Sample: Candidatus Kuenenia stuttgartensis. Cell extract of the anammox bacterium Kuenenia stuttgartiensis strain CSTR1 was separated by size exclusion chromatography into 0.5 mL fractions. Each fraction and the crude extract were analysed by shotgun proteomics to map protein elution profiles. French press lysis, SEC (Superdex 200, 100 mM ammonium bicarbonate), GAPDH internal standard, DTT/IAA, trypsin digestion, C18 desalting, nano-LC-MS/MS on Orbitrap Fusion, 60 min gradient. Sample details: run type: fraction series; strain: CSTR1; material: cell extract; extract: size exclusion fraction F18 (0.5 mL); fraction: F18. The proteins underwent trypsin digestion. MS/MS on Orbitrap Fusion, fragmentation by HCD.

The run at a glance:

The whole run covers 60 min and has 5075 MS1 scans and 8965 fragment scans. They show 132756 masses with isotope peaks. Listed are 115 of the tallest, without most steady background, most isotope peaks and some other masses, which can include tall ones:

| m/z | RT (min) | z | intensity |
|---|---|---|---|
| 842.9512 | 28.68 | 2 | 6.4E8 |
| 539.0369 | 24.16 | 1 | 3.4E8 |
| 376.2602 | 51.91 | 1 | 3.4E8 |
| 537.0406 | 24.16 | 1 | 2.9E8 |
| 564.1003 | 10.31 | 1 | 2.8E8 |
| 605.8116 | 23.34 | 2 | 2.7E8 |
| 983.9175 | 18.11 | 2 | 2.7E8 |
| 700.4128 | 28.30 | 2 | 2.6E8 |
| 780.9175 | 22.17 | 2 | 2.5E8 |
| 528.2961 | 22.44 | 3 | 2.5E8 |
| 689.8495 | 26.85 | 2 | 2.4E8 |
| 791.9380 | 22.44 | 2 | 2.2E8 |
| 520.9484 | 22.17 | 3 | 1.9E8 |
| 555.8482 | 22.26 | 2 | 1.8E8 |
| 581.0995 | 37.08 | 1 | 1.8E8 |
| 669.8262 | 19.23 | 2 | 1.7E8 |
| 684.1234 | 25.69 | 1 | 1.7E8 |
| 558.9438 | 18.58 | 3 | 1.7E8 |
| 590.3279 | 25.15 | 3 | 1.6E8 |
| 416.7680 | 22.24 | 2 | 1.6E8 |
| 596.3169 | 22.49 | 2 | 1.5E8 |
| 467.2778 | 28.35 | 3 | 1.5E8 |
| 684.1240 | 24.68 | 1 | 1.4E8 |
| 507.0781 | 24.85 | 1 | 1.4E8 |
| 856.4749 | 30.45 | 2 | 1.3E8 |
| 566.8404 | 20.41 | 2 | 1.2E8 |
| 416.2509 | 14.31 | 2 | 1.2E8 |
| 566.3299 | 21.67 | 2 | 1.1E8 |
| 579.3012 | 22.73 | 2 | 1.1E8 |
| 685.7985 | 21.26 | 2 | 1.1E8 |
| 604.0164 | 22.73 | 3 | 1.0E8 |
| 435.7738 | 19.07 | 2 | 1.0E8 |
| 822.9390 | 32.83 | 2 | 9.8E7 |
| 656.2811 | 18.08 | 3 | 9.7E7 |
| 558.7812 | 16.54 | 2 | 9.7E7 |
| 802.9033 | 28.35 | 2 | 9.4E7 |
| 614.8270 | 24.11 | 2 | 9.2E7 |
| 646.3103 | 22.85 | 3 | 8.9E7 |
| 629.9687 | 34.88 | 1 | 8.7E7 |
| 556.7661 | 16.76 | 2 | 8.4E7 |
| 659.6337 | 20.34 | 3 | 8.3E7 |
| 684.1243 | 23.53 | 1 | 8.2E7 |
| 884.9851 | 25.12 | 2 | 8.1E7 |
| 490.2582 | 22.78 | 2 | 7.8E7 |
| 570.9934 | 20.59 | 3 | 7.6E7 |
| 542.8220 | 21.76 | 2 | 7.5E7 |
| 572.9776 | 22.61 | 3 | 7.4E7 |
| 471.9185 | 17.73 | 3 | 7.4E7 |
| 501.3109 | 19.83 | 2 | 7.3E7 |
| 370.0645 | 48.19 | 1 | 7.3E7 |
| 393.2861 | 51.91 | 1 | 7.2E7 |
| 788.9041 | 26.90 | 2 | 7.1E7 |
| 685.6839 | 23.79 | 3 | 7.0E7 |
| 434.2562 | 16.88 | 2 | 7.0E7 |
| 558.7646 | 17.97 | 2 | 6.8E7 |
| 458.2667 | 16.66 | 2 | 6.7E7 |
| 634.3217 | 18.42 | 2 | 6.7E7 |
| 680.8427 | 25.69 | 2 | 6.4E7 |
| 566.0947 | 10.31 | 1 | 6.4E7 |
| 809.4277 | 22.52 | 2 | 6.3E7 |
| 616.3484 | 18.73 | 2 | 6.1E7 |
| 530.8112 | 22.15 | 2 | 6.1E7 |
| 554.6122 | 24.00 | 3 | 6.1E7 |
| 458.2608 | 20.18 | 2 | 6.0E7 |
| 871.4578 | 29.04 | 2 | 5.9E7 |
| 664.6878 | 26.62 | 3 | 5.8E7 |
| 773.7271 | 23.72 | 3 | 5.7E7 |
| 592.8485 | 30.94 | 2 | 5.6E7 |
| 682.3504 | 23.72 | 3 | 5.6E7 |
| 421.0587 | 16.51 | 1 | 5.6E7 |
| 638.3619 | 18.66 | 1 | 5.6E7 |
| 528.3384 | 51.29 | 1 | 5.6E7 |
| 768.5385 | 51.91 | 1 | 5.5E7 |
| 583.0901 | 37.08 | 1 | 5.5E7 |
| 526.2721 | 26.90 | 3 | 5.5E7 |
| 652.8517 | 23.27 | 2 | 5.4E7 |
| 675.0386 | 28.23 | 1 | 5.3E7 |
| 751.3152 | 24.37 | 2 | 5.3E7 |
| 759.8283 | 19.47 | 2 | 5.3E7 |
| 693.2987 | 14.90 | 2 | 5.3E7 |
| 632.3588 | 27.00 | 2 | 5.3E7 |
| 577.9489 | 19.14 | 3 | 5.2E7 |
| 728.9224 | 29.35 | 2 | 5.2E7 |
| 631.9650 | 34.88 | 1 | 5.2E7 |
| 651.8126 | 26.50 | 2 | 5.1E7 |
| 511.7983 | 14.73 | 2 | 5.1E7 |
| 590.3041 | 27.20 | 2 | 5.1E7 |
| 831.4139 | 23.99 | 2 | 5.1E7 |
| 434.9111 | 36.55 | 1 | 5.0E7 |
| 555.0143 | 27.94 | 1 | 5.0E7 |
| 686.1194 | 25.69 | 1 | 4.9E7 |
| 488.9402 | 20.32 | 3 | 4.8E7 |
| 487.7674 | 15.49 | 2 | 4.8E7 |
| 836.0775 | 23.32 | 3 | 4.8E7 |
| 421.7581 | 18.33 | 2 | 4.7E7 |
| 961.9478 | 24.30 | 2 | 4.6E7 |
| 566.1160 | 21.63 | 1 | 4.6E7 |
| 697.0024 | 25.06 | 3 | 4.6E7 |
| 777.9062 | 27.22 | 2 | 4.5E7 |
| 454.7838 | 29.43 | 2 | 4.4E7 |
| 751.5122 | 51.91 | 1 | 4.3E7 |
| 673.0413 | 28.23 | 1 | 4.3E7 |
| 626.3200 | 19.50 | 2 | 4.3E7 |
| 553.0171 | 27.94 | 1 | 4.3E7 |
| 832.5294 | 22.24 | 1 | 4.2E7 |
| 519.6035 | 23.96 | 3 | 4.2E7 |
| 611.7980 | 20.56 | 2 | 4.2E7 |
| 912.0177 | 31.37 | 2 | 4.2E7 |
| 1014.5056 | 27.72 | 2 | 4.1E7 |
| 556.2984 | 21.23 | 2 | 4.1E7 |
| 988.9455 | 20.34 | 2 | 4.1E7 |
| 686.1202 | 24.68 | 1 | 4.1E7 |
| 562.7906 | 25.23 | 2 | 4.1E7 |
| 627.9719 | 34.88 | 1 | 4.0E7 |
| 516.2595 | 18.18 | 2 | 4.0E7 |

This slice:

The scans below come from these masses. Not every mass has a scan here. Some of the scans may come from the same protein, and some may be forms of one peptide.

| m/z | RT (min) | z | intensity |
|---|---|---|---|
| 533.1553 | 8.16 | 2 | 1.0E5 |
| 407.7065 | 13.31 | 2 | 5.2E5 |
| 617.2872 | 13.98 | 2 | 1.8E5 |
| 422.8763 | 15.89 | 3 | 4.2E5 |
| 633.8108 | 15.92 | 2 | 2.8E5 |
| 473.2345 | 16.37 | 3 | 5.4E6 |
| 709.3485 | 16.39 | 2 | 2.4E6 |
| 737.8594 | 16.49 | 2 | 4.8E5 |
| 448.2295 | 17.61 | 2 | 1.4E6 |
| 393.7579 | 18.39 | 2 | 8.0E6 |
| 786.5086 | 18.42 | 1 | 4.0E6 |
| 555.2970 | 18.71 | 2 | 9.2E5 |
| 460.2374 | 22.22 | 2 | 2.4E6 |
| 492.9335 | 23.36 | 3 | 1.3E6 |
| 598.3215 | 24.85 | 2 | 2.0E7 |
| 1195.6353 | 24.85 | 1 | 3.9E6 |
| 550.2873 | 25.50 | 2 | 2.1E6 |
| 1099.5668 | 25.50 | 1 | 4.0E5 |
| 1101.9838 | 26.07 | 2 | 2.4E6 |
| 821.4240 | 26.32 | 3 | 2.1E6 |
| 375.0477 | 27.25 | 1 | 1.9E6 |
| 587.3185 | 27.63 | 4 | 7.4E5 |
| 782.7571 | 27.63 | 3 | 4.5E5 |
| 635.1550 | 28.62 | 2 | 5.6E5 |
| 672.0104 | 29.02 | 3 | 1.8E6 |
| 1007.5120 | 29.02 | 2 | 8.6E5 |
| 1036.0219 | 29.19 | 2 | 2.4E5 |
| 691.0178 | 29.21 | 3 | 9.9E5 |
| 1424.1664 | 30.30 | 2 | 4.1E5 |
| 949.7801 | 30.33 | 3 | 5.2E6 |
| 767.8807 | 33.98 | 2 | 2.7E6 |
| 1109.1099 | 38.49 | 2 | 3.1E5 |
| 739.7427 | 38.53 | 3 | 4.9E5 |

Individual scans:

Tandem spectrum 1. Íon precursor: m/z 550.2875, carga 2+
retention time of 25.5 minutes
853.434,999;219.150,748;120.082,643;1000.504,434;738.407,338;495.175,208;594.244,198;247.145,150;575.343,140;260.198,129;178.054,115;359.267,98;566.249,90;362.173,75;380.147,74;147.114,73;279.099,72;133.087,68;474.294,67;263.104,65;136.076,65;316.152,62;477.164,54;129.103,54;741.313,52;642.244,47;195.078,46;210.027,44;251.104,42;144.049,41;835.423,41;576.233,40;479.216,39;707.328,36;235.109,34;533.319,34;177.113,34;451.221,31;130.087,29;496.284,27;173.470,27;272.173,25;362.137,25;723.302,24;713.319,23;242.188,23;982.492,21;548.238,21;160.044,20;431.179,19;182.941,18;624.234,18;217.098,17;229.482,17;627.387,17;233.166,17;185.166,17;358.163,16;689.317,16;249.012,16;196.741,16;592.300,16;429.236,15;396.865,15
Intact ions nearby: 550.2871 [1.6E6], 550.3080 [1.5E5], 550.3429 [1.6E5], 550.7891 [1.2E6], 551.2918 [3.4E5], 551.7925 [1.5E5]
Top hit: VFDYTDVIK
P(correct): 0.99
Not ruled out: none
From: Formylmethanofuran dehydrogenase subunit E domain-containing protein (KsCSTR_42660, A0A2C9CHJ5, Kuenenia stuttgartiensis)
Ions assigned:
* 147.114 = y1
* 260.198 = y2
* 359.267 = y3
* 474.294 = y4
* 575.343 = y5
* 738.407 = y6
* 853.434 = y7
* 1000.504 = y8
* 247.145 = b2
* 362.173 = b3
* 741.313 = b6
* 129.103 = y1-H2O
* 130.087 = y1-NH3
* 242.188 = y2-H2O
* 835.423 = y7-H2O
* 982.492 = y8-H2O
* 723.302 = b6-H2O
* 219.150 = a2
* 713.319 = a6
* 235.109 = internal FD-CO
* 251.104 = internal DY-CO
* 263.104 = internal FD
* 279.099 = internal DY
* 316.152 = internal TDV
* 362.137 = internal DYT-H2O
* 380.147 = internal DYT
* 429.236 = internal TDVI
* 479.216 = internal YTDV
* 495.175 = internal DYTD
* 120.082 = Imm-F
* 136.076 = Imm-Y

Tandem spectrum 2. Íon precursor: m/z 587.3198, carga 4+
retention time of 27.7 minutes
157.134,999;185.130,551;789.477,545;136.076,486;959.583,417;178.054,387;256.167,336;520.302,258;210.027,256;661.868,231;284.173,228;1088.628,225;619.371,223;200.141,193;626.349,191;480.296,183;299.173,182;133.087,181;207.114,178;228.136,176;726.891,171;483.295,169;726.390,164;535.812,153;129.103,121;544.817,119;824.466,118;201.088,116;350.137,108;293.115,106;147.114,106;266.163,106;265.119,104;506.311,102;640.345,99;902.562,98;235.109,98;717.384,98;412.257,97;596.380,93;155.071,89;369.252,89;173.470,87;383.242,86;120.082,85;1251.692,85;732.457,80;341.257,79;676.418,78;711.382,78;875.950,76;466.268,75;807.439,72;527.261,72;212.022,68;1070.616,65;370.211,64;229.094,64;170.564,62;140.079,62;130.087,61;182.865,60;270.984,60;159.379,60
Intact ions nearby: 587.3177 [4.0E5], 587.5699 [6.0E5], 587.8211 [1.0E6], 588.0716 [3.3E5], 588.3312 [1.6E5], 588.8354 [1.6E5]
Top hit: ALAININNAEAYEGLGLVHVHK
P(correct): 0.99
Not ruled out: none
From: Similar to Tpr region of human peroxisomal targeting signal-1 receptor Pex5 (KsCSTR_11710, Q1PYD6, Kuenenia stuttgartiensis)
Ions assigned:
* 147.114 = y1
* 284.173 = y2
* 383.242 = y3
* 520.302 = y4
* 619.371 = y5
* 732.457 = y6
* 789.477 = y7
* 902.562 = y8
* 959.583 = y9
* 480.296 = y9++
* 1088.628 = y10
* 544.817 = y10++
* 1251.692 = y11
* 626.349 = y11++
* 661.868 = y12++
* 726.390 = y13++
* 875.950 = y16++
* 185.130 = b2
* 256.167 = b3
* 369.252 = b4
* 483.295 = b5
* 596.380 = b6
* 824.466 = b8
* 129.103 = y1-H2O
* 130.087 = y1-NH3
* 266.163 = y2-H2O
* 1070.616 = y10-H2O
* 535.812 = y10-H2O++
* 717.384 = y13-H2O++
* 466.268 = b5-NH3
* 807.439 = b8-NH3
* 157.134 = a2
* 341.257 = a4
* 200.141 = internal IN-CO
* 201.088 = internal AE
* 207.114 = internal AY-CO
* 228.136 = internal IN
* 229.094 = internal NN
* 235.109 = internal AY
* 265.119 = internal YE-CO
* 293.115 = internal YE
* 299.173 = internal AIN
* 350.137 = internal YEG
* 412.257 = internal LAIN
* 136.076 = Imm-Y
* 726.891 = y13++ 13C

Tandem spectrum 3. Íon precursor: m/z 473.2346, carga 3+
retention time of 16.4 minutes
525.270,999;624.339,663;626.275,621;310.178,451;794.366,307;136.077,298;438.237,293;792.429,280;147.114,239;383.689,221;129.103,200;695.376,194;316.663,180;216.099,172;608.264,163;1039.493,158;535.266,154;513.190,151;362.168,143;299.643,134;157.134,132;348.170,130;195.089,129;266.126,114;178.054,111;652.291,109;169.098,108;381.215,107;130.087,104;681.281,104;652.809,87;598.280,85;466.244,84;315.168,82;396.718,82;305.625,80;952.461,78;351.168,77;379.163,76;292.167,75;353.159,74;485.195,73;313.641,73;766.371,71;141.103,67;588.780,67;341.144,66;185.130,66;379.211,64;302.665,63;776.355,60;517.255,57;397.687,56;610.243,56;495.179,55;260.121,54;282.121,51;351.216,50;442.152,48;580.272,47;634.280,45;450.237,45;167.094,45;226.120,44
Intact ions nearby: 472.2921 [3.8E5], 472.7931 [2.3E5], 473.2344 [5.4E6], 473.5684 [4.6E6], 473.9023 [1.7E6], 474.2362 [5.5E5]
Top hit: LAGHSC[Carbamidomethyl]PAVSGAYK
P(correct): 0.99
Not ruled out: none
From: Formylmethanofuran dehydrogenase subunit E domain-containing protein (KsCSTR_42660, A0A2C9CHJ5, Kuenenia stuttgartiensis)
Ions assigned:
* 147.114 = y1
* 310.178 = y2
* 381.215 = y3
* 438.237 = y4
* 525.270 = y5
* 624.339 = y6
* 695.376 = y7
* 792.429 = y8
* 396.718 = y8++
* 952.461 = y9
* 1039.493 = y10
* 588.780 = y11++
* 652.809 = y13++
* 185.130 = b2
* 379.211 = b4
* 466.244 = b5
* 626.275 = b6
* 313.641 = b6++
* 362.168 = b7++
* 794.366 = b8
* 397.687 = b8++
* 129.103 = y1-H2O
* 130.087 = y1-NH3
* 292.167 = y2-H2O
* 580.272 = y11-NH3++
* 608.264 = b6-H2O
* 353.159 = b7-H2O++
* 776.355 = b8-H2O
* 157.134 = a2
* 351.216 = a4
* 598.280 = a6
* 766.371 = a8
* 141.103 = internal PA-CO
* 167.094 = internal GH-CO
* 169.098 = internal PA
* 195.089 = internal GH
* 216.099 = internal SGA
* 266.126 = internal AGH
* 282.121 = internal GHS
* 315.168 = internal AVSG
* 379.163 = internal SGAY
* 442.152 = internal GHSC[Carbamidomethyl]
* 136.077 = Imm-Y

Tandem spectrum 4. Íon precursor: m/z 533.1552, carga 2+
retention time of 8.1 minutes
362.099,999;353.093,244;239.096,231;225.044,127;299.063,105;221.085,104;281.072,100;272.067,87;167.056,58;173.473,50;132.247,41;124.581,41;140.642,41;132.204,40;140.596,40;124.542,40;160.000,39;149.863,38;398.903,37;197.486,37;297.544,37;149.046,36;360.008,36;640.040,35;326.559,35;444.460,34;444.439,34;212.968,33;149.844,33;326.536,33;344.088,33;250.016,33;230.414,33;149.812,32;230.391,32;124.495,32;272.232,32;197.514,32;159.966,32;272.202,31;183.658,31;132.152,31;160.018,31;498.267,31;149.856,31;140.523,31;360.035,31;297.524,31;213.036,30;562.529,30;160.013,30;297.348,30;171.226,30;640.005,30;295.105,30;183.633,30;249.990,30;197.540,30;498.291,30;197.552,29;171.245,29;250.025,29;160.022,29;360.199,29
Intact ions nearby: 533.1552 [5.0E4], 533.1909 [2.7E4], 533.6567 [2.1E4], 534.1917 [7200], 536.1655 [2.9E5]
Top hit: no peptide assigned

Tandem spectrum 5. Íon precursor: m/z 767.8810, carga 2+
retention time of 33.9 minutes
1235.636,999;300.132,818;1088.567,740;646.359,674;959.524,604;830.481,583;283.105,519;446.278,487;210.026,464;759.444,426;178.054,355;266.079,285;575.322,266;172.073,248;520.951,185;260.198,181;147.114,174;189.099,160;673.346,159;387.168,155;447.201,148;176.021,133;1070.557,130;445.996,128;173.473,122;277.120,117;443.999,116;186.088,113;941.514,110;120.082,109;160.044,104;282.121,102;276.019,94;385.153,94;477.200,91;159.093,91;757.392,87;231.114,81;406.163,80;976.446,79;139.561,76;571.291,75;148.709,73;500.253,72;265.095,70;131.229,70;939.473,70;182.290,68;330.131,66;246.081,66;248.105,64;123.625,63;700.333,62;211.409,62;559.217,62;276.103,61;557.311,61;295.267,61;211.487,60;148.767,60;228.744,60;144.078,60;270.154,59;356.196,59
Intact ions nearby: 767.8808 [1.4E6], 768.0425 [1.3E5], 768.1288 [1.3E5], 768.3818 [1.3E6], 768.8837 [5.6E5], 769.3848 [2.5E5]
Top hit: NGQFEEAIAEWLK
P(correct): 0.99
Not ruled out: none
From: Similar to Tpr region of human peroxisomal targeting signal-1 receptor Pex5 (KsCSTR_11710, Q1PYD6, Kuenenia stuttgartiensis)
Ions assigned:
* 147.114 = y1
* 260.198 = y2
* 446.278 = y3
* 575.322 = y4
* 646.359 = y5
* 759.444 = y6
* 830.481 = y7
* 959.524 = y8
* 1088.567 = y9
* 1235.636 = y10
* 172.073 = b2
* 300.132 = b3
* 447.201 = b4
* 557.311 = y4-H2O
* 941.514 = y8-H2O
* 1070.557 = y9-H2O
* 673.346 = y11-H2O++
* 282.121 = b3-H2O
* 283.105 = b3-NH3
* 559.217 = b5-NH3
* 144.078 = a2
* 186.088 = internal GQ
* 277.120 = internal FE
* 330.131 = internal EEA
* 387.168 = internal AEW
* 406.163 = internal FEE
* 477.200 = internal FEEA
* 500.253 = internal IAEW
* 120.082 = Imm-F
* 159.093 = Imm-W

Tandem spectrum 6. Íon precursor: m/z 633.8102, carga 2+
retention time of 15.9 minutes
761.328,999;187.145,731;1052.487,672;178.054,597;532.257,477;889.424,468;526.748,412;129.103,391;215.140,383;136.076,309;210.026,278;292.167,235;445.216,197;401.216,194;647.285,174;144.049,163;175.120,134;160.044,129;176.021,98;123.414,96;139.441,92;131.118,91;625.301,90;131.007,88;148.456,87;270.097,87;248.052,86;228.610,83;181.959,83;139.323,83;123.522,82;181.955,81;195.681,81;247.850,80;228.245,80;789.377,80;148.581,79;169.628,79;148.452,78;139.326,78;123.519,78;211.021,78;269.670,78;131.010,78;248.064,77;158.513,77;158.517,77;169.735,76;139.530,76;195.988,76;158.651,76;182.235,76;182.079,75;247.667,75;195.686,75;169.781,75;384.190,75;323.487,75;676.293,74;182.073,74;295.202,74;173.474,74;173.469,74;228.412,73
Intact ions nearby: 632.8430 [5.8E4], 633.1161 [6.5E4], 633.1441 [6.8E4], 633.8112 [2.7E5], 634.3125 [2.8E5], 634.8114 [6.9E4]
Top hit: TLYKNDMPER
P(correct): 0.99
Not ruled out: none
From: Formylmethanofuran dehydrogenase subunit E domain-containing protein (KsCSTR_42660, A0A2C9CHJ5, Kuenenia stuttgartiensis)
Ions assigned:
* 175.120 = y1
* 401.216 = y3
* 532.257 = y4
* 647.285 = y5
* 761.328 = y6
* 889.424 = y7
* 445.216 = y7++
* 1052.487 = y8
* 526.748 = y8++
* 215.140 = b2
* 384.190 = y3-NH3
* 187.145 = a2
* 625.301 = prec-NH3++
* 292.167 = internal YK
* 136.076 = Imm-Y

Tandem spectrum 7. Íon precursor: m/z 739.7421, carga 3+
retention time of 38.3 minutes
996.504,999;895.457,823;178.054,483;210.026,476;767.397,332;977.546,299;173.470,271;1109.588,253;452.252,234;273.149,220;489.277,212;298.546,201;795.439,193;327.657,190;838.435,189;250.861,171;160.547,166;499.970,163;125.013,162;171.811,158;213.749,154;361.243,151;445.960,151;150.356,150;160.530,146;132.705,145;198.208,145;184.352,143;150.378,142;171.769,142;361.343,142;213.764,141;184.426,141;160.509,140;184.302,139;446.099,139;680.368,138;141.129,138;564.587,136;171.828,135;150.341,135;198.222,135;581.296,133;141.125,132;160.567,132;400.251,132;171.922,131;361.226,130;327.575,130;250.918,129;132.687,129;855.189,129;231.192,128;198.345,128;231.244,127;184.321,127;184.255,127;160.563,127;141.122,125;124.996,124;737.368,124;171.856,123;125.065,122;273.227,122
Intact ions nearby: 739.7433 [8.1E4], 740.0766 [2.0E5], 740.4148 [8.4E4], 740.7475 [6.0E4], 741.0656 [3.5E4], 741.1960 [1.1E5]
Top hit: VNGPISQVVTLITGASVETGFK
P(correct): 0.90
Not ruled out: none
From: Formylmethanofuran dehydrogenase subunit E domain-containing protein (KsCSTR_42660, A0A2C9CHJ5, Kuenenia stuttgartiensis)
Ions assigned:
* 452.252 = y4
* 581.296 = y5
* 680.368 = y6
* 767.397 = y7
* 838.435 = y8
* 895.457 = y9
* 996.504 = y10
* 1109.588 = y11
* 795.439 = b8
* 977.546 = b10-H2O

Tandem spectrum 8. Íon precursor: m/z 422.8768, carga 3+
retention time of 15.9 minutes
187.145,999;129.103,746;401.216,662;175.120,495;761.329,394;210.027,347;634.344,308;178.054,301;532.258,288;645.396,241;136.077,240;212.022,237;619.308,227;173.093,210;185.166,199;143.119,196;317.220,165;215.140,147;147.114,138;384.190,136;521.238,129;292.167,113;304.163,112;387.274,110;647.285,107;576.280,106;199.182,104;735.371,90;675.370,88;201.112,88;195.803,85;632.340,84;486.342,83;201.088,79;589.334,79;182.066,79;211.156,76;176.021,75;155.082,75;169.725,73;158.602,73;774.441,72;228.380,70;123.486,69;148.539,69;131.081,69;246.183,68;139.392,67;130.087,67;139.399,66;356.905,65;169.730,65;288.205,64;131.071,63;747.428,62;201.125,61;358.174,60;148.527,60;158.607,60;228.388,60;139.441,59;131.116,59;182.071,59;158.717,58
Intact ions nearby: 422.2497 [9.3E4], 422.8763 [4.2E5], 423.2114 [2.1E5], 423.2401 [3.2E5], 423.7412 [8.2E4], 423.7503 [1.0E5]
Same neutral mass as scan 6, in a different charge state and at about the same time. Recurring here: that scan's b2, y1, y3, y4, y5 and y6.
Top hit: TLYKNDMPER
P(correct): 0.99
Not ruled out: none
From: Formylmethanofuran dehydrogenase subunit E domain-containing protein (KsCSTR_42660, A0A2C9CHJ5, Kuenenia stuttgartiensis)
Ions assigned:
* 175.120 = y1
* 304.163 = y2
* 401.216 = y3
* 201.112 = y3++
* 532.258 = y4
* 647.285 = y5
* 761.329 = y6
* 215.140 = b2
* 735.371 = b6
* 384.190 = y3-NH3
* 187.145 = a2
* 358.174 = internal KND
* 521.238 = internal YKND
* 136.077 = Imm-Y

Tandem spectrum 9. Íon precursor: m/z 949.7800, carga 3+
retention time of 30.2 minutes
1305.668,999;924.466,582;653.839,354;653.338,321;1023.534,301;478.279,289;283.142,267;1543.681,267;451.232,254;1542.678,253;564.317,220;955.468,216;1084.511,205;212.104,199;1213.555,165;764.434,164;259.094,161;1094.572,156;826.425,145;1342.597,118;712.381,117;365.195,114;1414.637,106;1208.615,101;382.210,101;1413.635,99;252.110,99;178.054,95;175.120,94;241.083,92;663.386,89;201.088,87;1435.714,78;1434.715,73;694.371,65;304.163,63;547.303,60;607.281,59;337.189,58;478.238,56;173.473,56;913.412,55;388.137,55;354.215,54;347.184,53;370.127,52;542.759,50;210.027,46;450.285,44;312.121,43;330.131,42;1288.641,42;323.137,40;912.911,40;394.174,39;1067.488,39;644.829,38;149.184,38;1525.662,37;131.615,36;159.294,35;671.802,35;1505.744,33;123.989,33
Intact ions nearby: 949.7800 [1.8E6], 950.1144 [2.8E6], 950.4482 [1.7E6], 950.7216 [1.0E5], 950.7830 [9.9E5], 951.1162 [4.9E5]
Top hit: HNLLSFNEEEEAEPNAVC[Carbamidomethyl]TVIFER
P(correct): 0.99
Not ruled out: none
From: Formylmethanofuran dehydrogenase subunit E domain-containing protein (KsCSTR_42660, A0A2C9CHJ5, Kuenenia stuttgartiensis)
Ions assigned:
* 175.120 = y1
* 304.163 = y2
* 451.232 = y3
* 564.317 = y4
* 663.386 = y5
* 764.434 = y6
* 924.466 = y7
* 1023.534 = y8
* 1094.572 = y9
* 1208.615 = y10
* 1305.668 = y11
* 653.338 = y11++
* 1434.715 = y12
* 1505.744 = y13
* 252.110 = b2
* 365.195 = b3
* 478.279 = b4
* 712.381 = b6
* 826.425 = b7
* 955.468 = b8
* 478.238 = b8++
* 1084.511 = b9
* 542.759 = b9++
* 1213.555 = b10
* 607.281 = b10++
* 1342.597 = b11
* 671.802 = b11++
* 1413.635 = b12
* 1542.678 = b13
* 912.911 = b16++
* 1288.641 = y11-NH3
* 644.829 = y11-NH3++
* 347.184 = b3-H2O
* 547.303 = b5-H2O
* 694.371 = b6-H2O
* 1067.488 = b9-NH3
* 1525.662 = b13-NH3
* 450.285 = a4
* 201.088 = internal EA
* 212.104 = internal PN
* 241.083 = internal EE-H2O
* 259.094 = internal EE
* 283.142 = internal PNA
* 312.121 = internal EEA-H2O
* 330.131 = internal EEA
* 370.127 = internal EEE-H2O
* 382.210 = internal PNAV
* 388.137 = internal EEE
* 653.839 = y11++ 13C
* 913.412 = b16++ 13C
* 1414.637 = b12 13C
* 1435.714 = y12 13C
* 1543.681 = b13 13C

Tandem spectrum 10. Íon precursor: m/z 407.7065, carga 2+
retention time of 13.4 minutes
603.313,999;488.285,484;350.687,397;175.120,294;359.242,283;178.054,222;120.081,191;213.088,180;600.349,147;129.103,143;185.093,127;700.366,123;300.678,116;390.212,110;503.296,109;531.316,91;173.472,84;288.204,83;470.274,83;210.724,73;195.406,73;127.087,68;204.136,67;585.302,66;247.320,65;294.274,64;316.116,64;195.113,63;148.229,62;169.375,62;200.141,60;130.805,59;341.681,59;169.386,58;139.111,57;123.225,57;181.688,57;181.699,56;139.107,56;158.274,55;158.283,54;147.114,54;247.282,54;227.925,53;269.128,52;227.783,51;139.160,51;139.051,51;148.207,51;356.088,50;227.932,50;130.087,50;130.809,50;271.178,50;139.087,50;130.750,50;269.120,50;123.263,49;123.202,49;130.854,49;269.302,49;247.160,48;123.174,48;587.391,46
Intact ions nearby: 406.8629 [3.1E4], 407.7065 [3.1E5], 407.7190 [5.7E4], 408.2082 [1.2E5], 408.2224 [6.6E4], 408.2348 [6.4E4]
Top hit: GGPDEAIR
P(correct): 0.99
Not ruled out: none
From: Similar to Tpr region of human peroxisomal targeting signal-1 receptor Pex5 (KsCSTR_11710, Q1PYD6, Kuenenia stuttgartiensis)
Ions assigned:
* 175.120 = y1
* 288.204 = y2
* 359.242 = y3
* 488.285 = y4
* 603.313 = y5
* 700.366 = y6
* 350.687 = y6++
* 271.178 = y2-NH3
* 470.274 = y4-H2O
* 585.302 = y5-H2O
* 341.681 = y6-H2O++
* 185.093 = internal PD-CO
* 213.088 = internal PD
* 316.116 = internal DEA

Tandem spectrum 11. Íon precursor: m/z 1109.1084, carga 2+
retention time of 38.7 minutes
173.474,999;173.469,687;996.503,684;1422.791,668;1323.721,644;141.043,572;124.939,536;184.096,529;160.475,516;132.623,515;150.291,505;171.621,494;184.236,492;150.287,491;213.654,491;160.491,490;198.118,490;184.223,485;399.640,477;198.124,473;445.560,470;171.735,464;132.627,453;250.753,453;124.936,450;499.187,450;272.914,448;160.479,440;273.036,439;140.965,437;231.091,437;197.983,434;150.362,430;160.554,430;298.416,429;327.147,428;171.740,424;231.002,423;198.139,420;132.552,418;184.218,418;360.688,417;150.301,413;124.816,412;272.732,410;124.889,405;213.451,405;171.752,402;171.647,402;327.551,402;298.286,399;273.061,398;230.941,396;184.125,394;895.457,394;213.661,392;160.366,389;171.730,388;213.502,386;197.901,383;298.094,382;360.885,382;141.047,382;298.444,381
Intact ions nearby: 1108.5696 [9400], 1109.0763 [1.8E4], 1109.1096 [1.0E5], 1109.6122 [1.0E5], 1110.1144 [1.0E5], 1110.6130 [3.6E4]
Top hit: VNGPISQVVTLITGASVETGFK
P(correct): 0.60
Not ruled out: none
From: Formylmethanofuran dehydrogenase subunit E domain-containing protein (KsCSTR_42660, A0A2C9CHJ5, Kuenenia stuttgartiensis), if the peptide is right
Ions assigned:
* 895.457 = y9
* 996.503 = y10
* 1323.721 = y13
* 1422.791 = y14

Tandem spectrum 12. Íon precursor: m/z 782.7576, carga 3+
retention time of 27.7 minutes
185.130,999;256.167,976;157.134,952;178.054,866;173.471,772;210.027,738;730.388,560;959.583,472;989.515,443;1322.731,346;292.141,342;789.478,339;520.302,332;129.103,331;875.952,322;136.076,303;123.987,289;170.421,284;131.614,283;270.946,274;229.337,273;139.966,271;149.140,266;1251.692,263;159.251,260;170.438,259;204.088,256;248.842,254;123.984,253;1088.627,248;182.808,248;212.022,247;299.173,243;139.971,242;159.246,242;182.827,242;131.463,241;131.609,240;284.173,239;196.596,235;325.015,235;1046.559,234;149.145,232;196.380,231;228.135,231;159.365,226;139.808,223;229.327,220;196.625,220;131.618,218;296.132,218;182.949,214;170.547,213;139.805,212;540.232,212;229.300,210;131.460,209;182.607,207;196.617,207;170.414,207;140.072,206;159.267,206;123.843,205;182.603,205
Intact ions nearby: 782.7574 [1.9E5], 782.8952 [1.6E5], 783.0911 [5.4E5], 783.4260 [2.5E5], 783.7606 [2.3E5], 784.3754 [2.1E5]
The same neutral mass as scan 2, in a different charge state and at about the same time. Shared peaks include scan 2's b3, y2, y4, y7, y9, y10, y11 and y16++.
Top hit: ALAININNAEAYEGLGLVHVHK
P(correct): 0.99
Not ruled out: none
From: Similar to Tpr region of human peroxisomal targeting signal-1 receptor Pex5 (KsCSTR_11710, Q1PYD6, Kuenenia stuttgartiensis)
Ions assigned:
* 284.173 = y2
* 520.302 = y4
* 789.478 = y7
* 959.583 = y9
* 1088.627 = y10
* 1251.692 = y11
* 1322.731 = y12
* 875.952 = y16++
* 989.515 = y18++
* 185.130 = b2
* 256.167 = b3
* 129.103 = y1-H2O
* 157.134 = a2
* 228.135 = internal GLG
* 299.173 = internal AIN
* 136.076 = Imm-Y

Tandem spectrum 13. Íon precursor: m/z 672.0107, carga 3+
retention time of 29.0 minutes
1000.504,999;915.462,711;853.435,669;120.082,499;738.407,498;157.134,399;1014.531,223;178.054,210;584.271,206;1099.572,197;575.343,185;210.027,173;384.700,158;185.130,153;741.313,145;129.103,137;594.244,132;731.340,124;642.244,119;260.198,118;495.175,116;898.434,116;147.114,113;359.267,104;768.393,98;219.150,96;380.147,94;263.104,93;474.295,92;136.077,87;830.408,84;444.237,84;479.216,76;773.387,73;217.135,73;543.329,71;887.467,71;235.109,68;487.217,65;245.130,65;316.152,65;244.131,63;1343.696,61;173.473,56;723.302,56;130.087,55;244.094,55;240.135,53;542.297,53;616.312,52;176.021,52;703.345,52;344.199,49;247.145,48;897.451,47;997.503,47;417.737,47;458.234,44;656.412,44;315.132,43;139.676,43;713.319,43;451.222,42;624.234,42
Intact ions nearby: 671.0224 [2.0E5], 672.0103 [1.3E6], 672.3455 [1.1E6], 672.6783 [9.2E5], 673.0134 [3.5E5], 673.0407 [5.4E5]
Compared with scan 1, the neutral mass is about 914.45 Da heavier. Recurring here: scan 1's y1, y2, y3, y4, y5, y6, y7 and y8.
Top hit: AIDKNEPFVFDYTDVIK
P(correct): 0.99
Not ruled out: none
From: Formylmethanofuran dehydrogenase subunit E domain-containing protein (KsCSTR_42660, A0A2C9CHJ5, Kuenenia stuttgartiensis)
Ions assigned:
* 147.114 = y1
* 260.198 = y2
* 359.267 = y3
* 474.295 = y4
* 575.343 = y5
* 738.407 = y6
* 853.435 = y7
* 1000.504 = y8
* 1099.572 = y9
* 1343.696 = y11
* 185.130 = b2
* 542.297 = b5
* 768.393 = b7
* 384.700 = b7++
* 915.462 = b8
* 458.234 = b8++
* 1014.531 = b9
* 129.103 = y1-H2O
* 130.087 = y1-NH3
* 897.451 = b8-H2O
* 898.434 = b8-NH3
* 997.503 = b9-NH3
* 157.134 = a2
* 887.467 = a8
* 217.135 = internal PF-CO
* 219.150 = internal FV-CO
* 235.109 = internal FD-CO
* 244.094 = internal NE
* 244.131 = internal DK
* 245.130 = internal PF
* 247.145 = internal FV
* 263.104 = internal FD
* 316.152 = internal TDV
* 344.199 = internal PFV
* 380.147 = internal DYT
* 479.216 = internal YTDV
* 487.217 = internal DKNE
* 495.175 = internal DYTD
* 120.082 = Imm-F
* 136.077 = Imm-Y

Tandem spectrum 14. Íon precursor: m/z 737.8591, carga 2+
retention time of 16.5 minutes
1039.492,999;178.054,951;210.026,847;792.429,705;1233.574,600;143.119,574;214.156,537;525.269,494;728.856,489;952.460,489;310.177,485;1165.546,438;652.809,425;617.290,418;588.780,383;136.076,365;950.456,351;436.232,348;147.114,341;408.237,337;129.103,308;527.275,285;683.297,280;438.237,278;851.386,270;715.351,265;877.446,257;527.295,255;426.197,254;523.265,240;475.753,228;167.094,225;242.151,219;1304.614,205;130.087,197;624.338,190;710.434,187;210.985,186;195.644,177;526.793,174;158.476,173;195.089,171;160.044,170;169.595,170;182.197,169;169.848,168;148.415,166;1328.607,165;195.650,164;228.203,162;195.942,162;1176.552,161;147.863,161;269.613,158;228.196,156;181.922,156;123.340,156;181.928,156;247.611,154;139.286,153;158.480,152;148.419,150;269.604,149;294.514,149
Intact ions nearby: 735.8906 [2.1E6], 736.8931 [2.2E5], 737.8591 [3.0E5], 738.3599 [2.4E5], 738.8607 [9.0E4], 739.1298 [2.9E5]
Relative to scan 3, the neutral mass is about 57.02 Da heavier. Shared peaks include that scan's y4, y5, y6, y8, y9, y10, y11++ and y13++. Moved by the same mass: scan 3's b2 to 242.151, b4 to 436.232, b5 to 523.265, b6 to 683.297, b8 to 851.386.
Top hit: [Carbamidomethyl]-LAGHSC[Carbamidomethyl]PAVSGAYK
P(correct): 0.75
Not ruled out: none
From: Formylmethanofuran dehydrogenase subunit E domain-containing protein (KsCSTR_42660, A0A2C9CHJ5, Kuenenia stuttgartiensis), if the peptide is right
Ions assigned:
* 147.114 = y1
* 310.177 = y2
* 438.237 = y4
* 525.269 = y5
* 624.338 = y6
* 792.429 = y8
* 952.460 = y9
* 1039.492 = y10
* 1176.552 = y11
* 588.780 = y11++
* 1233.574 = y12
* 617.290 = y12++
* 1304.614 = y13
* 652.809 = y13++
* 242.151 = b2
* 436.232 = b4
* 523.265 = b5
* 683.297 = b6
* 851.386 = b8
* 426.197 = b8++
* 950.456 = b9
* 1165.546 = b12
* 1328.607 = b13
* 129.103 = y1-H2O
* 130.087 = y1-NH3
* 143.119 = a1
* 214.156 = a2
* 408.237 = a4
* 728.856 = prec-H2O++
* 167.094 = internal GH-CO
* 195.089 = internal GH
* 136.076 = Imm-Y

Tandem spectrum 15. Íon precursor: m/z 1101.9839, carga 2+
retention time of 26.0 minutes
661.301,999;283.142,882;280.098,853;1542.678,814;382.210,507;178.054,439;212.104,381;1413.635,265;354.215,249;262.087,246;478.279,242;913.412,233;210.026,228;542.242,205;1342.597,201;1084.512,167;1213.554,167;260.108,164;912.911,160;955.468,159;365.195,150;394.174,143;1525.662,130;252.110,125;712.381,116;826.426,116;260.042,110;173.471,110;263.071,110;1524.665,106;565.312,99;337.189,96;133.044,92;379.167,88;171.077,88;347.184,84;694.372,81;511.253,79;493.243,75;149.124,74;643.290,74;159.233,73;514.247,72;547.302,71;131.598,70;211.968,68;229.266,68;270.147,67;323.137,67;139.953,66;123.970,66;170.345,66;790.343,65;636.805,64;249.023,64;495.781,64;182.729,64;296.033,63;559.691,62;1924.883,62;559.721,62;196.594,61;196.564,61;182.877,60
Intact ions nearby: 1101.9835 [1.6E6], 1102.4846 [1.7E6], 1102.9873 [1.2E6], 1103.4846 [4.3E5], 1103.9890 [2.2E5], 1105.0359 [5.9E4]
Against scan 9, this peptide measures about 644.36 Da lighter. Shared peaks include that scan's b7, b8, b9, b10, b11, b12, b13 and b16++. Moved by the same mass: scan 9's y7 to 280.098 (y2 here), y8 to 379.167 (y3 here), y11 to 661.301 (y6 here), y12 to 790.343 (y7 here).
Top hit: HNLLSFNEEEEAEPNAVC[Carbamidomethyl]T
P(correct): 0.99
Not ruled out: none
From: Formylmethanofuran dehydrogenase subunit E domain-containing protein (KsCSTR_42660, A0A2C9CHJ5, Kuenenia stuttgartiensis)
Ions assigned:
* 280.098 = y2
* 379.167 = y3
* 661.301 = y6
* 790.343 = y7
* 252.110 = b2
* 365.195 = b3
* 478.279 = b4
* 565.312 = b5
* 712.381 = b6
* 826.426 = b7
* 955.468 = b8
* 1084.512 = b9
* 1213.554 = b10
* 1342.597 = b11
* 1413.635 = b12
* 1542.678 = b13
* 912.911 = b16++
* 262.087 = y2-H2O
* 643.290 = y6-H2O
* 347.184 = b3-H2O
* 547.302 = b5-H2O
* 694.372 = b6-H2O
* 1524.665 = b13-H2O
* 1525.662 = b13-NH3
* 212.104 = internal PN
* 260.108 = internal VC[Carbamidomethyl]
* 283.142 = internal PNA
* 382.210 = internal PNAV
* 542.242 = internal PNAVC[Carbamidomethyl]
* 133.044 = Imm-C(cam)
* 913.412 = b16++ 13C

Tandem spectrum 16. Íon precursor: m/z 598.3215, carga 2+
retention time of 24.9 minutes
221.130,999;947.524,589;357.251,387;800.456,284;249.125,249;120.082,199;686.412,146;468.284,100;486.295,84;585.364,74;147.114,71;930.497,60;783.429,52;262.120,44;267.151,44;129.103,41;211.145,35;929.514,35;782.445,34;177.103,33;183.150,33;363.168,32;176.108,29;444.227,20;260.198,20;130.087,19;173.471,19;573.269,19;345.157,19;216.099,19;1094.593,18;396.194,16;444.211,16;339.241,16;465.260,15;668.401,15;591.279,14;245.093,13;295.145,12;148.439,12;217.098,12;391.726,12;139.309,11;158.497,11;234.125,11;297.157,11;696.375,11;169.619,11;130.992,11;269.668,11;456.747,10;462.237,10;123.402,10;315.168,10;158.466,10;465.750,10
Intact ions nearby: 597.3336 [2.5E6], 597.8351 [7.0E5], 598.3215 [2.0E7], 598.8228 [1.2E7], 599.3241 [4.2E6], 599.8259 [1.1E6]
Top hit: TFFNTVEPIK
P(correct): 0.99
Not ruled out: none
From: Formylmethanofuran dehydrogenase subunit E domain-containing protein (KsCSTR_42660, A0A2C9CHJ5, Kuenenia stuttgartiensis)
Ions assigned:
* 147.114 = y1
* 260.198 = y2
* 357.251 = y3
* 486.295 = y4
* 585.364 = y5
* 686.412 = y6
* 800.456 = y7
* 947.524 = y8
* 1094.593 = y9
* 249.125 = b2
* 396.194 = b3
* 129.103 = y1-H2O
* 130.087 = y1-NH3
* 339.241 = y3-H2O
* 468.284 = y4-H2O
* 668.401 = y6-H2O
* 782.445 = y7-H2O
* 783.429 = y7-NH3
* 391.726 = y7-H2O++
* 929.514 = y8-H2O
* 930.497 = y8-NH3
* 465.260 = y8-H2O++
* 465.750 = y8-NH3++
* 221.130 = a2
* 183.150 = internal PI-CO
* 211.145 = internal PI
* 216.099 = internal NT
* 234.125 = internal FN-CO
* 262.120 = internal FN
* 267.151 = internal FF-CO
* 295.145 = internal FF
* 297.157 = internal NTV-H2O
* 315.168 = internal NTV
* 345.157 = internal FNT-H2O
* 363.168 = internal FNT
* 444.211 = internal NTVE
* 462.237 = internal FNTV
* 120.082 = Imm-F

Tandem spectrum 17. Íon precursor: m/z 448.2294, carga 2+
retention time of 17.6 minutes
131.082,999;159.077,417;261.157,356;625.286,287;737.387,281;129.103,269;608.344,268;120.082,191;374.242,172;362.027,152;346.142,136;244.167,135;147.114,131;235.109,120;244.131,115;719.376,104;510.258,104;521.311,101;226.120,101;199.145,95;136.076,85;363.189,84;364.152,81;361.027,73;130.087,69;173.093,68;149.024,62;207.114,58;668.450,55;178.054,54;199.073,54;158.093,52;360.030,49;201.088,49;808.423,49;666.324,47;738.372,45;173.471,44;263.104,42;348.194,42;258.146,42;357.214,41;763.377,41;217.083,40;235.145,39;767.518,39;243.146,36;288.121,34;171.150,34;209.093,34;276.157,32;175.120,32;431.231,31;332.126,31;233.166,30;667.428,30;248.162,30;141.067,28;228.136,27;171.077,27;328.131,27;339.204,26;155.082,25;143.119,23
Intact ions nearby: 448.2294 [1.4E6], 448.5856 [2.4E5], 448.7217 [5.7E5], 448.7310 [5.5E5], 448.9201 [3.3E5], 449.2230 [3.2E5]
Top hit: SAESFLNK
P(correct): 0.99
Not ruled out: none
From: Similar to Tpr region of human peroxisomal targeting signal-1 receptor Pex5 (KsCSTR_11710, Q1PYD6, Kuenenia stuttgartiensis)
Ions assigned:
* 147.114 = y1
* 261.157 = y2
* 374.242 = y3
* 521.311 = y4
* 608.344 = y5
* 737.387 = y6
* 808.423 = y7
* 159.077 = b2
* 288.121 = b3
* 129.103 = y1-H2O
* 130.087 = y1-NH3
* 243.146 = y2-H2O
* 244.131 = y2-NH3
* 357.214 = y3-NH3
* 719.376 = y6-H2O
* 141.067 = b2-H2O
* 131.082 = a2
* 173.093 = internal AE-CO
* 199.073 = internal ES-H2O
* 201.088 = internal AE
* 207.114 = internal SF-CO
* 217.083 = internal ES
* 228.136 = internal LN
* 235.109 = internal SF
* 346.142 = internal ESF-H2O
* 348.194 = internal SFL
* 364.152 = internal ESF
* 120.082 = Imm-F

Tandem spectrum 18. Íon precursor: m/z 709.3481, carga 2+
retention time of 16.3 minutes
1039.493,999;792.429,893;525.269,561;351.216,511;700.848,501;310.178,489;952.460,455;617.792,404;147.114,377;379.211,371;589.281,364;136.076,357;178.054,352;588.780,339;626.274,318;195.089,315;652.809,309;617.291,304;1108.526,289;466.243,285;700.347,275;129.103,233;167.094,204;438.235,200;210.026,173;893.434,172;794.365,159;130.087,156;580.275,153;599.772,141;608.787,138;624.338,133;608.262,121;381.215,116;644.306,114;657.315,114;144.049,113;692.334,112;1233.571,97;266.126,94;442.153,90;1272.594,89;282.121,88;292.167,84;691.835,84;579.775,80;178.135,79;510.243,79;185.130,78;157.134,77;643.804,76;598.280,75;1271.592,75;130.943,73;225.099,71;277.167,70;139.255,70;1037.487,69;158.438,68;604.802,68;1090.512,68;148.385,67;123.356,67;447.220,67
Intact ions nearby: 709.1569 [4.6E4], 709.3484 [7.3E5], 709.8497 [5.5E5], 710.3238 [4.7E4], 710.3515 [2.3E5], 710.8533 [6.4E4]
Same neutral mass as scan 3, at another charge and at about the same time. The peaks in common include scan 3's y4, y5, y6, y8, y9, y10, y11++ and y13++.
Top hit: LAGHSC[Carbamidomethyl]PAVSGAYK
P(correct): 0.99
Not ruled out: none
From: Formylmethanofuran dehydrogenase subunit E domain-containing protein (KsCSTR_42660, A0A2C9CHJ5, Kuenenia stuttgartiensis)
Ions assigned:
* 147.114 = y1
* 310.178 = y2
* 381.215 = y3
* 438.235 = y4
* 525.269 = y5
* 624.338 = y6
* 792.429 = y8
* 952.460 = y9
* 1039.493 = y10
* 588.780 = y11++
* 1233.571 = y12
* 617.291 = y12++
* 652.809 = y13++
* 185.130 = b2
* 379.211 = b4
* 466.243 = b5
* 626.274 = b6
* 794.365 = b8
* 893.434 = b9
* 447.220 = b9++
* 1037.487 = b11
* 1108.526 = b12
* 1271.592 = b13
* 129.103 = y1-H2O
* 130.087 = y1-NH3
* 292.167 = y2-H2O
* 579.775 = y11-H2O++
* 643.804 = y13-H2O++
* 608.262 = b6-H2O
* 510.243 = b11-H2O++
* 1090.512 = b12-H2O
* 157.134 = a2
* 351.216 = a4
* 598.280 = a6
* 700.347 = prec-H2O++
* 167.094 = internal GH-CO
* 195.089 = internal GH
* 225.099 = internal HS
* 266.126 = internal AGH
* 282.121 = internal GHS
* 442.153 = internal GHSC[Carbamidomethyl]
* 136.076 = Imm-Y
* 589.281 = y11++ 13C
* 617.792 = y12++ 13C
* 644.306 = y13-H2O++ 13C
* 1272.594 = b13 13C

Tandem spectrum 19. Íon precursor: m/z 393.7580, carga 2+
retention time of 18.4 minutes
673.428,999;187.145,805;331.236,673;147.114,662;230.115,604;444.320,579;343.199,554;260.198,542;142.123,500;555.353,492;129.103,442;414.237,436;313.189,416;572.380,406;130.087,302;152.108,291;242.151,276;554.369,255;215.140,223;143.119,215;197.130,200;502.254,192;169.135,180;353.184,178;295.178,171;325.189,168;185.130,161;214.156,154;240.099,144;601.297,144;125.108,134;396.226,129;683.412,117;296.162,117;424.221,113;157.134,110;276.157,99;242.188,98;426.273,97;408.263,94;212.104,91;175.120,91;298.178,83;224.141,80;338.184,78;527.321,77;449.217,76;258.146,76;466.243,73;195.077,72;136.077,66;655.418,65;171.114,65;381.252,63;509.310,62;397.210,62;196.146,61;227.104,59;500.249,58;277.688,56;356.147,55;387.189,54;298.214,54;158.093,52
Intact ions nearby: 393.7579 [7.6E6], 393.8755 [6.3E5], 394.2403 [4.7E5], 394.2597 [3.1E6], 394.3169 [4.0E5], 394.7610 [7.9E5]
Top hit: LTQLALK
P(correct): 0.99
Not ruled out: none
From: Formylmethanofuran dehydrogenase subunit E domain-containing protein (KsCSTR_42660, A0A2C9CHJ5, Kuenenia stuttgartiensis)
Ions assigned:
* 147.114 = y1
* 260.198 = y2
* 331.236 = y3
* 444.320 = y4
* 572.380 = y5
* 673.428 = y6
* 215.140 = b2
* 343.199 = b3
* 527.321 = b5
* 129.103 = y1-H2O
* 130.087 = y1-NH3
* 242.188 = y2-H2O
* 555.353 = y5-NH3
* 655.418 = y6-H2O
* 197.130 = b2-H2O
* 325.189 = b3-H2O
* 509.310 = b5-H2O
* 187.145 = a2
* 157.134 = internal LA-CO
* 185.130 = internal LA
* 212.104 = internal TQ-H2O
* 214.156 = internal QL-CO
* 230.115 = internal TQ
* 242.151 = internal QL
* 298.214 = internal LAL
* 313.189 = internal QLA
* 414.237 = internal TQLA
* 426.273 = internal QLAL

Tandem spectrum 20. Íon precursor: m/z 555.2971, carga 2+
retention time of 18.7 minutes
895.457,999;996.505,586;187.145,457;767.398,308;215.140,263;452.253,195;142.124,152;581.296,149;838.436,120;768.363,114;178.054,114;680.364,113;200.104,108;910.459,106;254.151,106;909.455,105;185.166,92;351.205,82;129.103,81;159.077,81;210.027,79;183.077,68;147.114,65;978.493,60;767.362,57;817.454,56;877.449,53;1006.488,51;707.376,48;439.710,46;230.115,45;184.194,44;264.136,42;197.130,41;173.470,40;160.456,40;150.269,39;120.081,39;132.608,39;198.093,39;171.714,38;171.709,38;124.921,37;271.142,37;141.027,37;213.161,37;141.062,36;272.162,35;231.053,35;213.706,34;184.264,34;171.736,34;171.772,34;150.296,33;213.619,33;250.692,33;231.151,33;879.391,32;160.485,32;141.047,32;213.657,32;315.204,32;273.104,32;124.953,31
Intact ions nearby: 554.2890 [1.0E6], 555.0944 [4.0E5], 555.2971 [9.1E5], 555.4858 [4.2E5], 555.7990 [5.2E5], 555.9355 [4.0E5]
Relative to scan 7, the neutral mass is about 1107.62 Da lighter. Recurring here: that scan's y4, y5, y6, y7, y8, y9 and y10.
Top hit: ITGASVETGFK
P(correct): 0.99
Not ruled out: none
From: Formylmethanofuran dehydrogenase subunit E domain-containing protein (KsCSTR_42660, A0A2C9CHJ5, Kuenenia stuttgartiensis)
Ions assigned:
* 147.114 = y1
* 351.205 = y3
* 452.253 = y4
* 581.296 = y5
* 680.364 = y6
* 767.398 = y7
* 838.436 = y8
* 895.457 = y9
* 996.505 = y10
* 215.140 = b2
* 272.162 = b3
* 129.103 = y1-H2O
* 877.449 = y9-H2O
* 978.493 = y10-H2O
* 197.130 = b2-H2O
* 254.151 = b3-H2O
* 187.145 = a2
* 159.077 = internal TG
* 230.115 = internal TGA
* 120.081 = Imm-F

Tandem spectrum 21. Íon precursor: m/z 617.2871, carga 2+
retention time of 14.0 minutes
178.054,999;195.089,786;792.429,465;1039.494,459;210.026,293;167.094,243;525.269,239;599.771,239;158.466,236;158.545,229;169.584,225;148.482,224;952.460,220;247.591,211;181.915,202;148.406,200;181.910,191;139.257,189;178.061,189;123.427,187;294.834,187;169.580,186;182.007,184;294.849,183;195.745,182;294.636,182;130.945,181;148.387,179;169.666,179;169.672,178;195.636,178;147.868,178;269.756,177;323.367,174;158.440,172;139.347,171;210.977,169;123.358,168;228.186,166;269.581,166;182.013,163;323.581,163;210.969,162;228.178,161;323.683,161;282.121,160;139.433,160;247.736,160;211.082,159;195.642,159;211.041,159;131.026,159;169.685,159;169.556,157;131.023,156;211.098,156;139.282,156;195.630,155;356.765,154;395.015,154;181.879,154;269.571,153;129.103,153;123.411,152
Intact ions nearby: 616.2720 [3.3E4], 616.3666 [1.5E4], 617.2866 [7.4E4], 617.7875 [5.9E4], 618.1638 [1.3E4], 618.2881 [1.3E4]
Compared with scan 18, this peptide measures about 184.12 Da lighter. Shared peaks include that scan's y5, y8, y9 and y10. Shifted by that mass: that scan's b4 to 195.089 (b2 here), b5 to 282.121 (b3 here).
Top hit: GHSC[Carbamidomethyl]PAVSGAYK
P(correct): 0.75
Not ruled out: none
From: Formylmethanofuran dehydrogenase subunit E domain-containing protein (KsCSTR_42660, A0A2C9CHJ5, Kuenenia stuttgartiensis), if the peptide is right
Ions assigned:
* 525.269 = y5
* 792.429 = y8
* 952.460 = y9
* 1039.494 = y10
* 195.089 = b2
* 282.121 = b3
* 129.103 = y1-H2O
* 167.094 = a2

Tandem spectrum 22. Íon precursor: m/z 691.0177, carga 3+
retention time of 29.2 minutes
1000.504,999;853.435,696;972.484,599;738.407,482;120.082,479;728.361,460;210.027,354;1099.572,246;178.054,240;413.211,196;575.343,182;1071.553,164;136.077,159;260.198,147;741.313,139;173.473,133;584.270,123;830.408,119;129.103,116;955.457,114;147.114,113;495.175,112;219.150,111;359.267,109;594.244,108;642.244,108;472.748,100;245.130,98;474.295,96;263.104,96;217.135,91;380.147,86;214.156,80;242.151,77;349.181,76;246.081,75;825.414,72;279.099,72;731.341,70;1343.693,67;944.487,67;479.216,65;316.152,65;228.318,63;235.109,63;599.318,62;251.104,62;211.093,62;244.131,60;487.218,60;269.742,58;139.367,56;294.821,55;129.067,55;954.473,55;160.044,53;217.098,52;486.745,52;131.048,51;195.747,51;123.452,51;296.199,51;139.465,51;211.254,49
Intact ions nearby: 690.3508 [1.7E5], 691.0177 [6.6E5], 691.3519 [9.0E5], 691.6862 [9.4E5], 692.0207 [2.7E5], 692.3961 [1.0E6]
Against scan 13, this peptide measures about 57.02 Da heavier. Shared peaks include scan 13's y3, y4, y5, y6, y7, y8, y9 and y11. Shifted by that mass, divided by the ion's charge: scan 13's b2 to 242.151 (b3 here), b5 to 599.318 (b6 here), b7 to 825.414 (b8 here), b7++ to 413.211 (b8++ here), b8 to 972.484 (b9 here).
Top hit: GAIDKNEPFVFDYTDVIK
P(correct): 0.99
Not ruled out: none
From: Formylmethanofuran dehydrogenase subunit E domain-containing protein (KsCSTR_42660, A0A2C9CHJ5, Kuenenia stuttgartiensis)
Ions assigned:
* 147.114 = y1
* 260.198 = y2
* 359.267 = y3
* 474.295 = y4
* 575.343 = y5
* 738.407 = y6
* 853.435 = y7
* 1000.504 = y8
* 1099.572 = y9
* 1343.693 = y11
* 129.067 = b2
* 242.151 = b3
* 599.318 = b6
* 728.361 = b7
* 825.414 = b8
* 413.211 = b8++
* 972.484 = b9
* 486.745 = b9++
* 1071.553 = b10
* 129.103 = y1-H2O
* 954.473 = b9-H2O
* 955.457 = b9-NH3
* 214.156 = a3
* 944.487 = a9
* 217.135 = internal PF-CO
* 235.109 = internal FD-CO
* 244.131 = internal DK
* 245.130 = internal PF
* 251.104 = internal DY-CO
* 263.104 = internal FD
* 279.099 = internal DY
* 316.152 = internal TDV
* 380.147 = internal DYT
* 479.216 = internal YTDV
* 487.218 = internal DKNE
* 495.175 = internal DYTD
* 120.082 = Imm-F
* 136.077 = Imm-Y

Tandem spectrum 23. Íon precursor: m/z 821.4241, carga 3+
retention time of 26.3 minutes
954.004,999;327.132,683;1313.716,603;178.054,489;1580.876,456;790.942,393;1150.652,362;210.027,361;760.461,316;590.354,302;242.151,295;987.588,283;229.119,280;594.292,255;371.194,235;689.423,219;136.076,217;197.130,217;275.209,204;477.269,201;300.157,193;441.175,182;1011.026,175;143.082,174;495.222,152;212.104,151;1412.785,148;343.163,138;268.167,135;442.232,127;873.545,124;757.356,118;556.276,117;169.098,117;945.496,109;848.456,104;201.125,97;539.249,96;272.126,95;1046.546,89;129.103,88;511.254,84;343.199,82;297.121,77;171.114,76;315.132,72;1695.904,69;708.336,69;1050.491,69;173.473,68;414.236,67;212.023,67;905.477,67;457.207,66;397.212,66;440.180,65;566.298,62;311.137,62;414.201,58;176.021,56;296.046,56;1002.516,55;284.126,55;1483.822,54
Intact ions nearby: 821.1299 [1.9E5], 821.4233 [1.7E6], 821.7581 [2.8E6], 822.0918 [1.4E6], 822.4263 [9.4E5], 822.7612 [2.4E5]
Top hit: AAVEANPNDPAVYYNLAVLSDKK
P(correct): 0.99
Not ruled out: none
From: Similar to Tpr region of human peroxisomal targeting signal-1 receptor Pex5 (KsCSTR_11710, Q1PYD6, Kuenenia stuttgartiensis)
Ions assigned:
* 275.209 = y2
* 477.269 = y4
* 590.354 = y5
* 689.423 = y6
* 760.461 = y7
* 873.545 = y8
* 987.588 = y9
* 1150.652 = y10
* 1313.716 = y11
* 1412.785 = y12
* 1483.822 = y13
* 1580.876 = y14
* 790.942 = y14++
* 1695.904 = y15
* 848.456 = y15++
* 905.477 = y16++
* 954.004 = y17++
* 1011.026 = y18++
* 1046.546 = y19++
* 143.082 = b2
* 242.151 = b3
* 371.194 = b4
* 442.232 = b5
* 556.276 = b6
* 1050.491 = b11
* 129.103 = y1-H2O
* 945.496 = y17-NH3++
* 1002.516 = y18-NH3++
* 539.249 = b6-NH3
* 343.199 = a4
* 414.236 = a5
* 169.098 = internal PA
* 171.114 = internal AV
* 201.125 = internal LS
* 212.104 = internal NP
* 229.119 = internal VE
* 268.167 = internal PAV
* 284.126 = internal DPA
* 297.121 = internal EAN-H2O
* 300.157 = internal AVE
* 315.132 = internal EAN
* 327.132 = internal PND
* 414.201 = internal VEAN
* 441.175 = internal NPND
* 495.222 = internal PNDPA
* 594.292 = internal PAVYY
* 708.336 = internal PAVYYN
* 136.076 = Imm-Y

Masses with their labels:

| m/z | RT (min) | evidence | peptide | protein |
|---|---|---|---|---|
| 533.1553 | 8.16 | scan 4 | unknown | - |
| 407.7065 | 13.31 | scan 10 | GGPDEAIR | Similar to Tpr region of human peroxisomal targeting signal-1 receptor Pex5 (Q1PYD6) |
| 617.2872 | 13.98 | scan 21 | GHSC[Carbamidomethyl]PAVSGAYK (uncertain) | Formylmethanofuran dehydrogenase subunit E domain-containing protein (A0A2C9CHJ5), if the peptide is right |
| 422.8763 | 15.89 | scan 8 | TLYKNDMPER | Formylmethanofuran dehydrogenase subunit E domain-containing protein (A0A2C9CHJ5) |
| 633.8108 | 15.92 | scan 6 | TLYKNDMPER | Formylmethanofuran dehydrogenase subunit E domain-containing protein (A0A2C9CHJ5) |
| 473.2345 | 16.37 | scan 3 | LAGHSC[Carbamidomethyl]PAVSGAYK | Formylmethanofuran dehydrogenase subunit E domain-containing protein (A0A2C9CHJ5) |
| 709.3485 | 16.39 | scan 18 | LAGHSC[Carbamidomethyl]PAVSGAYK | Formylmethanofuran dehydrogenase subunit E domain-containing protein (A0A2C9CHJ5) |
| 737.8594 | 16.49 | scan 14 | [Carbamidomethyl]-LAGHSC[Carbamidomethyl]PAVSGAYK (uncertain) | Formylmethanofuran dehydrogenase subunit E domain-containing protein (A0A2C9CHJ5), if the peptide is right |
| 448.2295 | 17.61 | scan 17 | SAESFLNK | Similar to Tpr region of human peroxisomal targeting signal-1 receptor Pex5 (Q1PYD6) |
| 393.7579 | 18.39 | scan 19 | LTQLALK | Formylmethanofuran dehydrogenase subunit E domain-containing protein (A0A2C9CHJ5) |
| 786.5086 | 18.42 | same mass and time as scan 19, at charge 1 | LTQLALK | Formylmethanofuran dehydrogenase subunit E domain-containing protein (A0A2C9CHJ5) |
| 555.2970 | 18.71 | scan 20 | ITGASVETGFK | Formylmethanofuran dehydrogenase subunit E domain-containing protein (A0A2C9CHJ5) |
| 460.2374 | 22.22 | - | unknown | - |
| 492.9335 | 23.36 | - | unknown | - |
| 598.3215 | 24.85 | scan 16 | TFFNTVEPIK | Formylmethanofuran dehydrogenase subunit E domain-containing protein (A0A2C9CHJ5) |
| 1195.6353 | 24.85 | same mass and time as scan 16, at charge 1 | TFFNTVEPIK | Formylmethanofuran dehydrogenase subunit E domain-containing protein (A0A2C9CHJ5) |
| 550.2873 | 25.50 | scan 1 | VFDYTDVIK | Formylmethanofuran dehydrogenase subunit E domain-containing protein (A0A2C9CHJ5) |
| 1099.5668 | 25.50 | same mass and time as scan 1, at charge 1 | VFDYTDVIK | Formylmethanofuran dehydrogenase subunit E domain-containing protein (A0A2C9CHJ5) |
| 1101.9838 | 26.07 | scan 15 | HNLLSFNEEEEAEPNAVC[Carbamidomethyl]T | Formylmethanofuran dehydrogenase subunit E domain-containing protein (A0A2C9CHJ5) |
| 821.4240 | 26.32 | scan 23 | AAVEANPNDPAVYYNLAVLSDKK | Similar to Tpr region of human peroxisomal targeting signal-1 receptor Pex5 (Q1PYD6) |
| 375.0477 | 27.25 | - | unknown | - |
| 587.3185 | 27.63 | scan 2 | ALAININNAEAYEGLGLVHVHK | Similar to Tpr region of human peroxisomal targeting signal-1 receptor Pex5 (Q1PYD6) |
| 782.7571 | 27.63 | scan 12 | ALAININNAEAYEGLGLVHVHK | Similar to Tpr region of human peroxisomal targeting signal-1 receptor Pex5 (Q1PYD6) |
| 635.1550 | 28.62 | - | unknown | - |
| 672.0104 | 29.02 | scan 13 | AIDKNEPFVFDYTDVIK | Formylmethanofuran dehydrogenase subunit E domain-containing protein (A0A2C9CHJ5) |
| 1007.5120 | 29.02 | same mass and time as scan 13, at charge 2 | AIDKNEPFVFDYTDVIK | Formylmethanofuran dehydrogenase subunit E domain-containing protein (A0A2C9CHJ5) |
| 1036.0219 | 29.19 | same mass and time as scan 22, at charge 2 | GAIDKNEPFVFDYTDVIK | Formylmethanofuran dehydrogenase subunit E domain-containing protein (A0A2C9CHJ5) |
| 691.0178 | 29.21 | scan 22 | GAIDKNEPFVFDYTDVIK | Formylmethanofuran dehydrogenase subunit E domain-containing protein (A0A2C9CHJ5) |
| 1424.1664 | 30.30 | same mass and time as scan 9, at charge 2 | HNLLSFNEEEEAEPNAVC[Carbamidomethyl]TVIFER | Formylmethanofuran dehydrogenase subunit E domain-containing protein (A0A2C9CHJ5) |
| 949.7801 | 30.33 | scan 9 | HNLLSFNEEEEAEPNAVC[Carbamidomethyl]TVIFER | Formylmethanofuran dehydrogenase subunit E domain-containing protein (A0A2C9CHJ5) |
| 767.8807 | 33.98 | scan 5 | NGQFEEAIAEWLK | Similar to Tpr region of human peroxisomal targeting signal-1 receptor Pex5 (Q1PYD6) |
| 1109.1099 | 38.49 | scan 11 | VNGPISQVVTLITGASVETGFK (uncertain) | Formylmethanofuran dehydrogenase subunit E domain-containing protein (A0A2C9CHJ5), if the peptide is right |
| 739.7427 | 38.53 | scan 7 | VNGPISQVVTLITGASVETGFK | Formylmethanofuran dehydrogenase subunit E domain-containing protein (A0A2C9CHJ5) |

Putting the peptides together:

- Scans 1, 3, 6, 7, 8, 9, 13, 15, 16, 18, 19, 20 and 22: 11 peptides of Formylmethanofuran dehydrogenase subunit E domain-containing protein (KsCSTR_42660, A0A2C9CHJ5, Kuenenia stuttgartiensis). These scans cover residues 9-18, 28-76, 91-112 and 122-145 of its 213 residues. Scans 11, 14 and 21 may belong here too.
- Scans 2, 5, 10, 12, 17 and 23: 5 peptides of Similar to Tpr region of human peroxisomal targeting signal-1 receptor Pex5 (KsCSTR_11710, Q1PYD6, Kuenenia stuttgartiensis). These scans cover residues 65-87, 134-163, 189-201 and 262-269 of its 312 residues.